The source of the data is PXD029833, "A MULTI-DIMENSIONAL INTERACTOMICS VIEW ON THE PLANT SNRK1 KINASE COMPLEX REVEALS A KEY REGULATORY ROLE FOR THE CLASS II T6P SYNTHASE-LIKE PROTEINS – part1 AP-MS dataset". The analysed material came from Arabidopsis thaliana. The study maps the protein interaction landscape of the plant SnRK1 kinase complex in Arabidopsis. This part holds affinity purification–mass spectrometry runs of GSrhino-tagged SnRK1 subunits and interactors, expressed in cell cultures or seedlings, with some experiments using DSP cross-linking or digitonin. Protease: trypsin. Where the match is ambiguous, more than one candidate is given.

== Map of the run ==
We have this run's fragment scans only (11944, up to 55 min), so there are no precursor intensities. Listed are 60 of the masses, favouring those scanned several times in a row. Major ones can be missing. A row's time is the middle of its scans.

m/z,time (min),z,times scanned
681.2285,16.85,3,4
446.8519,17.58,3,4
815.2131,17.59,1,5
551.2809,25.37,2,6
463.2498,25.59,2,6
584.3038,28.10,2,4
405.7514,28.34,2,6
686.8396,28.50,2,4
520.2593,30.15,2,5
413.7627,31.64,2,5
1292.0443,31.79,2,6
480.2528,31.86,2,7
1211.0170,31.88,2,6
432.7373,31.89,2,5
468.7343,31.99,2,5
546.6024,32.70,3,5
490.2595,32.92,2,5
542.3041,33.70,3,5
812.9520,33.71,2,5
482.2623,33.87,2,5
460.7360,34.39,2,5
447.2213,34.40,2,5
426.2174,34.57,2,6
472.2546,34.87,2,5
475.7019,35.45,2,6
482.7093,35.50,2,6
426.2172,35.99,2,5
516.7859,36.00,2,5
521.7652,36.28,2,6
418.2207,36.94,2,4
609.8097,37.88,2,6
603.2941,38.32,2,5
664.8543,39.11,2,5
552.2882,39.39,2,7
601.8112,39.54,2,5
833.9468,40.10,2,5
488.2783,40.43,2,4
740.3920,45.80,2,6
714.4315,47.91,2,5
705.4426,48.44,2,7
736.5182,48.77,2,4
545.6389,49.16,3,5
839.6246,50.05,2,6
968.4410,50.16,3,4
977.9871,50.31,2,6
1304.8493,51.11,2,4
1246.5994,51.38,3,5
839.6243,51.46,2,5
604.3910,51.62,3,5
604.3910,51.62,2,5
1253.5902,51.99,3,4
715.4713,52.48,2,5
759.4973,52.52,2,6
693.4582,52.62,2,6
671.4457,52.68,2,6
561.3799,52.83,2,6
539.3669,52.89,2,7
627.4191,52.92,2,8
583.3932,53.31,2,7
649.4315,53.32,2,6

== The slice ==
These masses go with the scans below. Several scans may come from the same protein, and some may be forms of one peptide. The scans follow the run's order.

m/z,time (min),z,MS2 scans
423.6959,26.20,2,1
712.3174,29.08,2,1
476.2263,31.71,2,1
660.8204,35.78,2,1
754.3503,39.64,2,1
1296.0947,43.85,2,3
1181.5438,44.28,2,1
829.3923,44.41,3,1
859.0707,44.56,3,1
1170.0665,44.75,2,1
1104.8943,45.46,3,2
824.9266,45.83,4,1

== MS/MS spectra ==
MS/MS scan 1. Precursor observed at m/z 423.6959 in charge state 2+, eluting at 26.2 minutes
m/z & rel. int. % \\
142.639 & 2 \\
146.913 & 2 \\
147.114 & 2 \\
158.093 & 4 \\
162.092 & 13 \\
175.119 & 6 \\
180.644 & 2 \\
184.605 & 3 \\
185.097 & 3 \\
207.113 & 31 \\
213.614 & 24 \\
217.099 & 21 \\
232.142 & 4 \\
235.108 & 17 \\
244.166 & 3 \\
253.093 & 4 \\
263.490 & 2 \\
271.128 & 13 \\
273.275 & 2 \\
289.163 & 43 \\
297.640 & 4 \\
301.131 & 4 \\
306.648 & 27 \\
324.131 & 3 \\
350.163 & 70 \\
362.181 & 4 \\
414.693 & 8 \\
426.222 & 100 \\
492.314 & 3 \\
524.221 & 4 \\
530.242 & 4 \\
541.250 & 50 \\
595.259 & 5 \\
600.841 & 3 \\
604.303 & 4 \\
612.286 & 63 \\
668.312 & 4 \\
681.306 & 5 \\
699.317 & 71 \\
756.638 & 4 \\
Ranked matches:
1. FSADHGGR - 99%
Interpreted peaks:
* 158.093 = y1-NH3+
* 175.119 = y1+
* 207.113 = a2+
* 213.614 = y4++
* 217.099 = b2-H2O+
* 232.142 = y2+
* 235.108 = b2+
* 253.093 = int. DH
* 271.128 = y5++
* 289.163 = y3+
* 297.640 = y6-H2O++
* 306.648 = y6++
* 324.131 = int. ADH
* 350.163 = y7++
* 414.693 = precursor-H2O++
* 426.222 = y4+
* 524.221 = y5-NH3+
* 541.250 = y5+
* 595.259 = y6-NH3+
* 612.286 = y6+
* 681.306 = y7-H2O+
* 699.317 = y7+

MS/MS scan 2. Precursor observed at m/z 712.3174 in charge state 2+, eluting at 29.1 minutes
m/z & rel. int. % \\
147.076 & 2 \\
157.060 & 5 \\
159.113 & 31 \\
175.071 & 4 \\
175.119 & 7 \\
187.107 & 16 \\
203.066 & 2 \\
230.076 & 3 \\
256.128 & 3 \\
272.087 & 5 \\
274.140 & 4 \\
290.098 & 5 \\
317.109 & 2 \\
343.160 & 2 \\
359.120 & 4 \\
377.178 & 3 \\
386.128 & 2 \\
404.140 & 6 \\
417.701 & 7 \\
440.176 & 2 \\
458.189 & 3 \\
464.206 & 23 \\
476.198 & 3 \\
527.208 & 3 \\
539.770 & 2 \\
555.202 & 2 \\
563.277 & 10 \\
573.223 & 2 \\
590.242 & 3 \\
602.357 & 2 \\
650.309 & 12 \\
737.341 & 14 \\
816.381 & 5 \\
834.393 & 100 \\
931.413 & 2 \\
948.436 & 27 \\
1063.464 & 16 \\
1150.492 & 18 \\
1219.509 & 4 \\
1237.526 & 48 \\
Ranked matches:
1. SVSSDNPSSVSSDR - 99%
Interpreted peaks:
* 147.076 = int. SS-CO
* 157.060 = int. SS-H2O
* 159.113 = a2+
* 175.071 = int. SS
* 175.119 = y1+
* 187.107 = b2+
* 203.066 = int. SD
* 230.076 = int. DN
* 256.128 = b3-H2O+
* 272.087 = int. SSD-H2O
* 274.140 = b3+
* 290.098 = int. SSD
* 317.109 = int. SDN
* 343.160 = b4-H2O+
* 377.178 = y3+
* 404.140 = int. SSDN
* 417.701 = y8++
* 458.189 = b5-H2O+
* 464.206 = y4+
* 476.198 = b5+
* 563.277 = y5+
* 590.242 = b6+
* 650.309 = y6+
* 737.341 = y7+
* 816.381 = y8-H2O+
* 834.393 = y8+
* 931.413 = y9-NH3+
* 948.436 = y9+
* 1063.464 = y10+
* 1150.492 = y11+
* 1219.509 = y12-H2O+
* 1237.526 = y12+

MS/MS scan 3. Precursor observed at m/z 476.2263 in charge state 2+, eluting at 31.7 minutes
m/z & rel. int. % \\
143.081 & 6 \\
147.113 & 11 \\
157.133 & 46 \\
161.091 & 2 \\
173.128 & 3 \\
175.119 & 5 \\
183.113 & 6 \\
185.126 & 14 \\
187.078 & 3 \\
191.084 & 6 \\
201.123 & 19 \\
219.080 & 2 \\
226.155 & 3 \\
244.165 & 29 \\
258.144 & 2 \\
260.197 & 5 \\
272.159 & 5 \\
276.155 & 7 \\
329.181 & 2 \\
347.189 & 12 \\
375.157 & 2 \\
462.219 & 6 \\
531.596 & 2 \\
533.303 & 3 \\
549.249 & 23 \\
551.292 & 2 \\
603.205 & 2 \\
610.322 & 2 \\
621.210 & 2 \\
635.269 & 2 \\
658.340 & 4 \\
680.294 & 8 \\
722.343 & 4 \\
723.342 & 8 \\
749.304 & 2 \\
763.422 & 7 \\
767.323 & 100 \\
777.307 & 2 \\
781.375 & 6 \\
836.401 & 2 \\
Ranked matches:
1. ALSMSDAEK - 99%
Interpreted peaks:
* 147.113 = y1+
* 157.133 = a2+
* 173.128 = int. LS-CO
* 183.113 = int. LS-H2O
* 185.126 = b2+
* 191.084 = int. SM-CO
* 201.123 = int. LS
* 219.080 = int. SM
* 244.165 = a3+
* 258.144 = y2-H2O+
* 272.159 = b3+
* 276.155 = y2+
* 329.181 = y3-H2O+
* 347.189 = y3+
* 375.157 = y7-H2O++
* 462.219 = y4+
* 549.249 = y5+
* 680.294 = y6+
* 749.304 = y7-H2O+
* 767.323 = y7+

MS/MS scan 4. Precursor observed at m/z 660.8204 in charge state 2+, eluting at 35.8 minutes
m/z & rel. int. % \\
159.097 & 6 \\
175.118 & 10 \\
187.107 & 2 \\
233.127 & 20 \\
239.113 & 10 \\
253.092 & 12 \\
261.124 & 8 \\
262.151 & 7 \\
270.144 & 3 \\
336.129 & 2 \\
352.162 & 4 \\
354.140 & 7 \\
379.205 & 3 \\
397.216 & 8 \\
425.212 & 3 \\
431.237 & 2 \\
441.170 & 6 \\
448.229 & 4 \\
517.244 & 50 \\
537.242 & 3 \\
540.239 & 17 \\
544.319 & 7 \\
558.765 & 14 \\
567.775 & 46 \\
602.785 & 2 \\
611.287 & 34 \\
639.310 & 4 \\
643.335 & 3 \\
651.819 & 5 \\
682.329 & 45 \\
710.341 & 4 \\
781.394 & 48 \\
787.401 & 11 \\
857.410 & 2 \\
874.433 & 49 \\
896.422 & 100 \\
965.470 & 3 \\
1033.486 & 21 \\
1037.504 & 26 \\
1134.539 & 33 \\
Ranked matches:
1. VSTHDVAYWSR - 99%
Interpreted peaks:
* 175.118 = y1+
* 187.107 = b2+
* 239.113 = int. TH
* 253.092 = int. HD
* 262.151 = y2+
* 270.144 = b3-H2O+
* 336.129 = int. THD-H2O
* 352.162 = int. HDV
* 354.140 = int. THD
* 397.216 = a4+
* 425.212 = b4+
* 441.170 = int. STHD
* 448.229 = y3+
* 517.244 = y8++
* 540.239 = b5+
* 558.765 = y9-H2O++
* 567.775 = y9++
* 611.287 = y4+
* 639.310 = b6+
* 651.819 = precursor-H2O++
* 682.329 = y5+
* 710.341 = b7+
* 781.394 = y6+
* 896.422 = y7+
* 1033.486 = y8+
* 1134.539 = y9+

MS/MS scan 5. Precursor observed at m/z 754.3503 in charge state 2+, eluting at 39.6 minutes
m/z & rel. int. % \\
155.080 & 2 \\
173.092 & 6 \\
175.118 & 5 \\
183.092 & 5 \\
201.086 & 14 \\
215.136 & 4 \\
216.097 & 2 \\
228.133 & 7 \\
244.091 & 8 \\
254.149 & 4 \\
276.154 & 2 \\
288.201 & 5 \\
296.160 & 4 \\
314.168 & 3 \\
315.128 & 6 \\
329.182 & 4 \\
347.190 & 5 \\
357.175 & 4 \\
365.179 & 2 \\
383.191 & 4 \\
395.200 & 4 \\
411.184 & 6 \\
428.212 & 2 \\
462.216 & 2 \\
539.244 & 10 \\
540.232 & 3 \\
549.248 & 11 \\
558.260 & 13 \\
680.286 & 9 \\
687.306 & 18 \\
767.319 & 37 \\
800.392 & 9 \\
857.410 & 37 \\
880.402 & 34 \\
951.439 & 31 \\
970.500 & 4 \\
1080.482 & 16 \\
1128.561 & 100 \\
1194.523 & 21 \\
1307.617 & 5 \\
Against scan 3, the neutral mass is about 556.25 Da heavier. The peaks in common include that scan's y2+, y3+, y4+, y5+, y6+ and y7+.
Ranked matches:
1. EALNEALSMSDAEK - 99%
Interpreted peaks:
* 173.092 = a2+
* 201.086 = b2+
* 216.097 = int. NE-CO
* 228.133 = int. LN
* 244.091 = int. NE
* 276.154 = y2+
* 296.160 = b3-H2O+
* 314.168 = b3+
* 315.128 = int. NEA
* 329.182 = y3-H2O+
* 347.190 = y3+
* 357.175 = int. LNE
* 411.184 = b4-NH3+
* 428.212 = b4+
* 462.216 = y4+
* 539.244 = b5-H2O+
* 540.232 = b5-NH3+
* 549.248 = y5+
* 680.286 = y6+
* 767.319 = y7+
* 880.402 = y8+
* 951.439 = y9+
* 1080.482 = y10+
* 1194.523 = y11+
* 1307.617 = y12+

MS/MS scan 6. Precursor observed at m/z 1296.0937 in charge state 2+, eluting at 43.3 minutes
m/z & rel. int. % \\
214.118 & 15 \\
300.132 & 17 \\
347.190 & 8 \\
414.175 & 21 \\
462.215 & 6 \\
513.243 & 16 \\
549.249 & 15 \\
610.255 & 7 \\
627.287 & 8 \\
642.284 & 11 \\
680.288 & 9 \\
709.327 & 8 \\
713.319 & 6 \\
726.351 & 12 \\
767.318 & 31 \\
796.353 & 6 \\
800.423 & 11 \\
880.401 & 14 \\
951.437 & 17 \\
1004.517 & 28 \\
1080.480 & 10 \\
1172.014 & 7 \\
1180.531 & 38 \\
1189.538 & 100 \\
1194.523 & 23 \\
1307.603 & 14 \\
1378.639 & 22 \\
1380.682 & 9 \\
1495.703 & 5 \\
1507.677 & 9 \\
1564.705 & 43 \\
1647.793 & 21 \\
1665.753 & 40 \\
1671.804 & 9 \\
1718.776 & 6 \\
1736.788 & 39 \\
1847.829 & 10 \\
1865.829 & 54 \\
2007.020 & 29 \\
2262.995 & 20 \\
Against scan 5, the neutral mass is about 1083.49 Da heavier. The peaks in common include that scan's y5+, y6+, y7+, y8+, y9+, y10+, y11+ and y12+.
Ranked matches:
1. VNPW(ox)NVEATGEALNEALSMSDAEK - 75%
Interpreted peaks:
* 214.118 = b2+
* 300.132 = int. PW(ox)
* 347.190 = y3+
* 414.175 = int. NPW(ox)
* 462.215 = y4+
* 513.243 = b4+
* 549.249 = y5+
* 610.255 = b5-NH3+
* 627.287 = b5+
* 642.284 = int. PW(ox)NVE
* 680.288 = y6+
* 709.327 = b6-NH3+
* 713.319 = int. PW(ox)NVEA
* 726.351 = b6+
* 767.318 = y7+
* 880.401 = y8+
* 951.437 = y9+
* 1080.480 = y10+
* 1180.531 = y22-H2O++
* 1189.538 = y22++
* 1194.523 = y11+
* 1307.603 = y12+
* 1378.639 = y13+
* 1507.677 = y14+
* 1564.705 = y15+
* 1665.753 = y16+
* 1718.776 = y17-H2O+
* 1736.788 = y17+
* 1847.829 = y18-H2O+
* 1865.829 = y18+
* 2262.995 = y21-H2O+

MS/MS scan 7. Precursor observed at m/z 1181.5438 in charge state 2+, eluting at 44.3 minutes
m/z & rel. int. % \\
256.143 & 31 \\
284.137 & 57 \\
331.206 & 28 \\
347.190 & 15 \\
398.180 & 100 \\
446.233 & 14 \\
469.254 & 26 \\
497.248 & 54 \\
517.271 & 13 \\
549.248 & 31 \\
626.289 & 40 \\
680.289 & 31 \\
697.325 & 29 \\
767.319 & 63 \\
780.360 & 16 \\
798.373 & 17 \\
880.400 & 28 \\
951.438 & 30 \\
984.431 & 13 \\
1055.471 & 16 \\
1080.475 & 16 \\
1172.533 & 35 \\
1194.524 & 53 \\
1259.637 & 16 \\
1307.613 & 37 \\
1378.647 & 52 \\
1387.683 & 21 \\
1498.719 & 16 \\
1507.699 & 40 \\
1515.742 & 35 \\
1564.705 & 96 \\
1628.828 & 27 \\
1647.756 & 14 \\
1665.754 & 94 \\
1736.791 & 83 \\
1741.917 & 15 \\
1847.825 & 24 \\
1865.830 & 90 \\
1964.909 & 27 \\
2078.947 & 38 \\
Against scan 5, the neutral mass is about 854.39 Da heavier. Shared peaks include scan 5's y5+, y6+, y7+, y8+, y9+, y10+, y11+ and y12+. Moved by the same mass: that scan's b2+ to 1055.471 (b10+ here).
Ranked matches:
1. PWNVEATGEALNEALSMSDAEK - 99%
Interpreted peaks:
* 256.143 = a2+
* 284.137 = b2+
* 347.190 = y3+
* 398.180 = b3+
* 469.254 = a4+
* 497.248 = b4+
* 549.248 = y5+
* 626.289 = b5+
* 680.289 = y6+
* 697.325 = b6+
* 767.319 = y7+
* 780.360 = b7-H2O+
* 798.373 = b7+
* 880.400 = y8+
* 951.438 = y9+
* 984.431 = b9+
* 1055.471 = b10+
* 1080.475 = y10+
* 1172.533 = precursor-H2O++
* 1194.524 = y11+
* 1307.613 = y12+
* 1378.647 = y13+
* 1507.699 = y14+
* 1564.705 = y15+
* 1647.756 = y16-H2O+
* 1665.754 = y16+
* 1736.791 = y17+
* 1847.825 = y18-H2O+
* 1865.830 = y18+
* 1964.909 = y19+
* 2078.947 = y20+

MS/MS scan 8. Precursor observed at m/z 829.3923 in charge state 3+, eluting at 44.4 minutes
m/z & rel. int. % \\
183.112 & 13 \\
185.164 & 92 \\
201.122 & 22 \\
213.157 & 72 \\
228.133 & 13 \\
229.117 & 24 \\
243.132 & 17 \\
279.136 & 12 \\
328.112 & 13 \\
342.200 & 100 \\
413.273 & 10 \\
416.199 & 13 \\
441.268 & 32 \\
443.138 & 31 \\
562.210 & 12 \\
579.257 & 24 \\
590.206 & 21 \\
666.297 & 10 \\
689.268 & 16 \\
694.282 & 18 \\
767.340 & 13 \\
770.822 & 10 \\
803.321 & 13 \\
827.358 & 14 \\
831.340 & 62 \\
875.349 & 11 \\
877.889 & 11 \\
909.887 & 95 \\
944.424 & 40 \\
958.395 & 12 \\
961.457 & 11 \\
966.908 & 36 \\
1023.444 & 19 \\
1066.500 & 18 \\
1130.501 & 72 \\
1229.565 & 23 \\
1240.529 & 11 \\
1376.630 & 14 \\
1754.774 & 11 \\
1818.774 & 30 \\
Ranked matches:
1. VIEVINPDDDFVWIHDYHLM(ox) - 99%
Interpreted peaks:
* 185.164 = a2+
* 201.122 = int. EV-CO
* 213.157 = b2+
* 228.133 = int. IN
* 229.117 = int. EV
* 243.132 = int. IE
* 279.136 = y2+
* 328.112 = int. PDD
* 342.200 = b3+
* 413.273 = a4+
* 441.268 = b4+
* 443.138 = int. PDDD
* 579.257 = y4+
* 590.206 = int. PDDDF
* 694.282 = y5+
* 767.340 = y6-CH4SO+
* 831.340 = y6+
* 877.889 = y14-CH4SO++
* 909.887 = y14++
* 944.424 = y7+
* 958.395 = y15-NH3++
* 966.908 = y15++
* 1023.444 = y16++
* 1066.500 = y8-CH4SO+
* 1130.501 = y8+
* 1229.565 = y9+
* 1376.630 = y10+
* 1754.774 = y14-CH4SO+
* 1818.774 = y14+

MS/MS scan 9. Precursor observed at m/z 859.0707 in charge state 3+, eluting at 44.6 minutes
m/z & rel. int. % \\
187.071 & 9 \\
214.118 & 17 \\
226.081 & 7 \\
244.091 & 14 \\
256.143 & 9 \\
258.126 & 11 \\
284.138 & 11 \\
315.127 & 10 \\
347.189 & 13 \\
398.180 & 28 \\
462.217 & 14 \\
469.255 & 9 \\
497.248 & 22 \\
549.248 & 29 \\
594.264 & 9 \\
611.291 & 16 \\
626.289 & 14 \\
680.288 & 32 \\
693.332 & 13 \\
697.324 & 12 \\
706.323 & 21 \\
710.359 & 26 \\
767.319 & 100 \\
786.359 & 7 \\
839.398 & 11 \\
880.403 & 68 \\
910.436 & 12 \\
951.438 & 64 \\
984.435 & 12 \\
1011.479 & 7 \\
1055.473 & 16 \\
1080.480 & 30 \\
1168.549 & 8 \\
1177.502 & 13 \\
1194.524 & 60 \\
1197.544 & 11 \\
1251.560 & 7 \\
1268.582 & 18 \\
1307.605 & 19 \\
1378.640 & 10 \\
Relative to scan 7, this peptide measures about 213.12 Da heavier. Recurring here: that scan's y6+, y7+, y8+, y9+, y10+, y11+, y12+ and y13+. Shifted by that mass: that scan's b2+ to 497.248 (b4+ here), b3+ to 611.291 (b5+ here), b4+ to 710.359 (b6+ here), b5+ to 839.398 (b7+ here), b6+ to 910.436 (b8+ here).
Ranked matches:
1. VNPWNVEATGEALNEALSMSDAEK - 99%
Interpreted peaks:
* 187.071 = int. GE
* 214.118 = b2+
* 226.081 = int. NE-H2O
* 244.091 = int. NE
* 256.143 = int. PW-CO
* 284.138 = int. PW
* 315.127 = int. NEA
* 347.189 = y3+
* 398.180 = int. NPW
* 462.217 = y4+
* 469.255 = a4+
* 497.248 = b4+
* 549.248 = y5+
* 594.264 = b5-NH3+
* 611.291 = b5+
* 626.289 = int. PWNVE
* 680.288 = y6+
* 693.332 = b6-NH3+
* 697.324 = int. PWNVEA
* 710.359 = b6+
* 767.319 = y7+
* 839.398 = b7+
* 880.403 = y8+
* 910.436 = b8+
* 951.438 = y9+
* 1011.479 = b9+
* 1080.480 = y10+
* 1177.502 = y11-NH3+
* 1194.524 = y11+
* 1197.544 = b11+
* 1251.560 = b12-NH3+
* 1268.582 = b12+
* 1307.605 = y12+
* 1378.640 = y13+

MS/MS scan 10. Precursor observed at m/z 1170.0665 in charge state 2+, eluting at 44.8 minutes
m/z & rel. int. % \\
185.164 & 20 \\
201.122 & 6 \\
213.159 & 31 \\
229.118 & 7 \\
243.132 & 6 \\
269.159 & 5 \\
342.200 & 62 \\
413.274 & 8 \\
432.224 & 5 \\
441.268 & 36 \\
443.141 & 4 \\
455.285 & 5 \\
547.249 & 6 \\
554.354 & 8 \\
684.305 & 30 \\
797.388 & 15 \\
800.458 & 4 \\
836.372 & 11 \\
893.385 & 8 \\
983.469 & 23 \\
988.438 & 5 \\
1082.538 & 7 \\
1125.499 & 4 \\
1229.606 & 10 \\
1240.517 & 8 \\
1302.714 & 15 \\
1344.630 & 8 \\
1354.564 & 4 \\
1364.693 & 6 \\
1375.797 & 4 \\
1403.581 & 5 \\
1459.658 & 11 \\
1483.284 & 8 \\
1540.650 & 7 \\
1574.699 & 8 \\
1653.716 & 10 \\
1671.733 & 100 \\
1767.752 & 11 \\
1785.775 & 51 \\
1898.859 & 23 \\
Against scan 8, the neutral mass is about 147.04 Da lighter. Shared peaks include scan 8's b2+, b3+ and b4+. Shifted by that mass: that scan's y4+ to 432.224 (y3+ here), y5+ to 547.249 (y4+ here), y6+ to 684.305 (y5+ here), y7+ to 797.388 (y6+ here), y8+ to 983.469 (y7+ here).
Ranked matches:
1. VIEVINPDDDFVWIHDYHL - 99%
Interpreted peaks:
* 185.164 = a2+
* 201.122 = int. EV-CO
* 213.159 = b2+
* 229.118 = int. EV
* 243.132 = int. IE
* 269.159 = y2+
* 342.200 = b3+
* 413.274 = a4+
* 432.224 = y3+
* 441.268 = b4+
* 443.141 = int. PDDD
* 455.285 = int. IEVI
* 547.249 = y4+
* 554.354 = b5+
* 684.305 = y5+
* 797.388 = y6+
* 836.372 = y13++
* 893.385 = y14++
* 983.469 = y7+
* 1082.538 = y8+
* 1229.606 = y9+
* 1344.630 = y10+
* 1459.658 = y11+
* 1653.716 = y13-H2O+
* 1671.733 = y13+
* 1767.752 = y14-H2O+
* 1785.775 = y14+
* 1898.859 = y15+

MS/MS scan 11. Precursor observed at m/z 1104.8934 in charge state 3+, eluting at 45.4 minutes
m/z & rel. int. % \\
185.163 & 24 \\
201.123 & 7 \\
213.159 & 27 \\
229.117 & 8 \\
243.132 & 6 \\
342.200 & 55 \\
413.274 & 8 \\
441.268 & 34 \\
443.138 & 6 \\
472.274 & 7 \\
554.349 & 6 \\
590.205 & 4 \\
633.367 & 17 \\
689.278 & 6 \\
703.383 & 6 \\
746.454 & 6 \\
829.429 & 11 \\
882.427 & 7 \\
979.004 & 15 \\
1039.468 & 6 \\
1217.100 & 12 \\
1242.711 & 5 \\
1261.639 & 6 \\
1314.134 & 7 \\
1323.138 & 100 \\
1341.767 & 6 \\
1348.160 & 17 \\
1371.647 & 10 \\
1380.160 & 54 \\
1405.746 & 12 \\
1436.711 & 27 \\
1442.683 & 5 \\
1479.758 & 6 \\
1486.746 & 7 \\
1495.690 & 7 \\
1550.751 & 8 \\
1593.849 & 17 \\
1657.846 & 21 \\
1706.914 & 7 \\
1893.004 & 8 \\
Relative to scan 8, the neutral mass is about 826.50 Da heavier. Shared peaks include scan 8's b2+, b3+ and b4+. Moved by the same mass, divided by the ion's charge: that scan's y4+ to 1405.746 (y11+ here), y6+ to 1657.846 (y13+ here), y14++ to 1323.138 (y21++ here), y15++ to 1380.160 (y22++ here), y16++ to 1436.711 (y23++ here).
Ranked matches:
1. VIEVINPDDDFVWIHDYHLM(ox)VLPTFLR - 90%
Interpreted peaks:
* 185.163 = a2+
* 201.123 = int. EV-CO
* 213.159 = b2+
* 229.117 = int. EV
* 243.132 = int. IE
* 342.200 = b3+
* 413.274 = a4+
* 441.268 = b4+
* 443.138 = int. PDDD
* 554.349 = b5+
* 590.205 = int. PDDDF
* 633.367 = y5+
* 689.278 = int. PDDDFV
* 703.383 = y11++
* 746.454 = y6+
* 829.429 = y13++
* 979.004 = y15++
* 1217.100 = y19++
* 1242.711 = y10+
* 1314.134 = y21-H2O++
* 1323.138 = y21++
* 1341.767 = y11-CH4SO+
* 1348.160 = y22-CH4SO++
* 1371.647 = y22-NH3++
* 1380.160 = y22++
* 1405.746 = y11+
* 1436.711 = y23++
* 1550.751 = y25++
* 1593.849 = y13-CH4SO+
* 1657.846 = y13+
* 1893.004 = y15-CH4SO+

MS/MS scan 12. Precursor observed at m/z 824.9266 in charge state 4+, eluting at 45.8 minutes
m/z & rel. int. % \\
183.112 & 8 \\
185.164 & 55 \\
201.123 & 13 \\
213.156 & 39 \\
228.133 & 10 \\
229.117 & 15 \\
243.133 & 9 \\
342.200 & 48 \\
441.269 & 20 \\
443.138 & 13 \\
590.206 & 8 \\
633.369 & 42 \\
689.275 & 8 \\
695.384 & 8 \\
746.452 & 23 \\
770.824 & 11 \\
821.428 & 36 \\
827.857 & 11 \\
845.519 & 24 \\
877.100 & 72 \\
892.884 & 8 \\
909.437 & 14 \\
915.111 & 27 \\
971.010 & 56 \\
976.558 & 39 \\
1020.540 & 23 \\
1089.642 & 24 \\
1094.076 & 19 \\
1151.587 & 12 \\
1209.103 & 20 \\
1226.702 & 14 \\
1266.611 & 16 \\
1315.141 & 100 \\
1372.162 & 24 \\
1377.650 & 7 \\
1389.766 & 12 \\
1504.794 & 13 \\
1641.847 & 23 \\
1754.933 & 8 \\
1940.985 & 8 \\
Compared with scan 11, the neutral mass is about 15.98 Da lighter. The peaks in common include scan 11's b2+, b3+, b4+, y5+ and y6+. Moved by the same mass, divided by the ion's charge: scan 11's y11+ to 1389.766, y11++ to 695.384, y13+ to 1641.847, y13++ to 821.428, y15++ to 971.010.
Ranked matches:
1. VIEVINPDDDFVWIHDYHLMVLPTFLR - 99%
Interpreted peaks:
* 185.164 = a2+
* 201.123 = int. EV-CO
* 213.156 = b2+
* 228.133 = int. IN
* 229.117 = int. EV
* 243.133 = int. IE
* 342.200 = b3+
* 441.269 = b4+
* 443.138 = int. PDDD
* 590.206 = int. PDDDF
* 633.369 = y5+
* 689.275 = int. PDDDFV
* 695.384 = y11++
* 746.452 = y6+
* 821.428 = y13++
* 845.519 = y7+
* 877.100 = y21+++
* 915.111 = y22+++
* 971.010 = y15++
* 976.558 = y8+
* 1020.540 = y16++
* 1089.642 = y9+
* 1094.076 = y17++
* 1151.587 = y18++
* 1209.103 = y19++
* 1226.702 = y10+
* 1266.611 = y20++
* 1315.141 = y21++
* 1372.162 = y22++
* 1389.766 = y11+
* 1504.794 = y12+
* 1641.847 = y13+
* 1754.933 = y14+

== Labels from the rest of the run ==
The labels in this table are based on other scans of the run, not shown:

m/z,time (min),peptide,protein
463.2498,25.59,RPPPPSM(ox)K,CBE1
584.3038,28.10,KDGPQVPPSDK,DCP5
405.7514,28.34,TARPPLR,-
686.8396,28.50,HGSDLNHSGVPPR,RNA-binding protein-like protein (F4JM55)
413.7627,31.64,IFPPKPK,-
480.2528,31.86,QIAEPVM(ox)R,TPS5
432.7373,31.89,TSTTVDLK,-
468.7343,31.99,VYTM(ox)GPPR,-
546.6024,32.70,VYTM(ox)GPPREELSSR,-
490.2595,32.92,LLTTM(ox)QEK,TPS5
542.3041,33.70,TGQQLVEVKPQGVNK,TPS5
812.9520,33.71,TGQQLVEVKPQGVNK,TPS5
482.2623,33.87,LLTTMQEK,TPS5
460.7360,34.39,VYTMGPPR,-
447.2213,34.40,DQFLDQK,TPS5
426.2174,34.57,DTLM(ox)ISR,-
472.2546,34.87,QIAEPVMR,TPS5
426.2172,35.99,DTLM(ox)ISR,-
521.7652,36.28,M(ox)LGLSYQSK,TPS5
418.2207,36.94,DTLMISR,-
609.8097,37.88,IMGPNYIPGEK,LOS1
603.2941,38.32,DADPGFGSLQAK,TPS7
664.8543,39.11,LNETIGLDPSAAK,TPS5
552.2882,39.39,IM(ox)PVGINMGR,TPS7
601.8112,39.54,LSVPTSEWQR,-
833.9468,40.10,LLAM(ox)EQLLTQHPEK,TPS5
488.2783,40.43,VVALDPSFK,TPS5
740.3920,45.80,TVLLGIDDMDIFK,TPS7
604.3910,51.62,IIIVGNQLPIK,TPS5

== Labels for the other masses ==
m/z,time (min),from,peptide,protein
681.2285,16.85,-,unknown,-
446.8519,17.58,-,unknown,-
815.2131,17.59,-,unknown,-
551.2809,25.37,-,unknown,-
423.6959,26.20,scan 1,FSADHGGR,TPS7
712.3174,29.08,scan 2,SVSSDNPSSVSSDR,TPS7
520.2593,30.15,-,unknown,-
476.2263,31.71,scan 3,ALSMSDAEK,TPS7
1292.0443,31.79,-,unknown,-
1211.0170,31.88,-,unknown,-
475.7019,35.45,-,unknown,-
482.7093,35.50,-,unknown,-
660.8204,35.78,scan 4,VSTHDVAYWSR,TPS7
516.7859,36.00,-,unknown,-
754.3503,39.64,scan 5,EALNEALSMSDAEK,TPS7
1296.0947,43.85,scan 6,VNPW(ox)NVEATGEALNEALSMSDAEK (uncertain),"TPS7, if the peptide is right"
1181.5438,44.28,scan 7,PWNVEATGEALNEALSMSDAEK,TPS7
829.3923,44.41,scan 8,VIEVINPDDDFVWIHDYHLM(ox),TPS7
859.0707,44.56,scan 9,VNPWNVEATGEALNEALSMSDAEK,TPS7
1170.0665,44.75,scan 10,VIEVINPDDDFVWIHDYHL,TPS7
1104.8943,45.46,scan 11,VIEVINPDDDFVWIHDYHLM(ox)VLPTFLR,TPS7
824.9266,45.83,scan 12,VIEVINPDDDFVWIHDYHLMVLPTFLR,TPS7
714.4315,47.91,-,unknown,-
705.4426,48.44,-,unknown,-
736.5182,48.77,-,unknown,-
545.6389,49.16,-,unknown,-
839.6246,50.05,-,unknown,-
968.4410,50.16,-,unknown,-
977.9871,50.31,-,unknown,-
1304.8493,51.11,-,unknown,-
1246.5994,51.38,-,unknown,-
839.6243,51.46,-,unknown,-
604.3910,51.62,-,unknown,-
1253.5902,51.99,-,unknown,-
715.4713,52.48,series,"likely an ethoxylated polymer, one of a series with steps of C2H4O",-
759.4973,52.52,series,"likely an ethoxylated polymer, one of a series with steps of C2H4O",-
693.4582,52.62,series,"likely an ethoxylated polymer, one of a series with steps of C2H4O",-
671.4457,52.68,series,"likely an ethoxylated polymer, one of a series with steps of C2H4O",-
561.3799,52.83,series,"likely an ethoxylated polymer, one of a series with steps of C2H4O",-
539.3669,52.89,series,"likely an ethoxylated polymer, one of a series with steps of C2H4O",-
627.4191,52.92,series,"likely an ethoxylated polymer, one of a series with steps of C2H4O",-
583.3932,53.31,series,"likely an ethoxylated polymer, one of a series with steps of C2H4O",-
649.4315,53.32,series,"likely an ethoxylated polymer, one of a series with steps of C2H4O",-

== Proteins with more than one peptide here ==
- Scans 1, 2, 3, 4, 5, 7, 8, 9, 10, 11 and 12: 10 peptides of Probable alpha,alpha-trehalose-phosphate synthase [UDP-forming] 7 (TPS7, Q9LMI0). These scans cover residues 47-60, 162-169, 189-215, 488-511 and 522-532 of its 851 residues. Scan 6 may belong here too.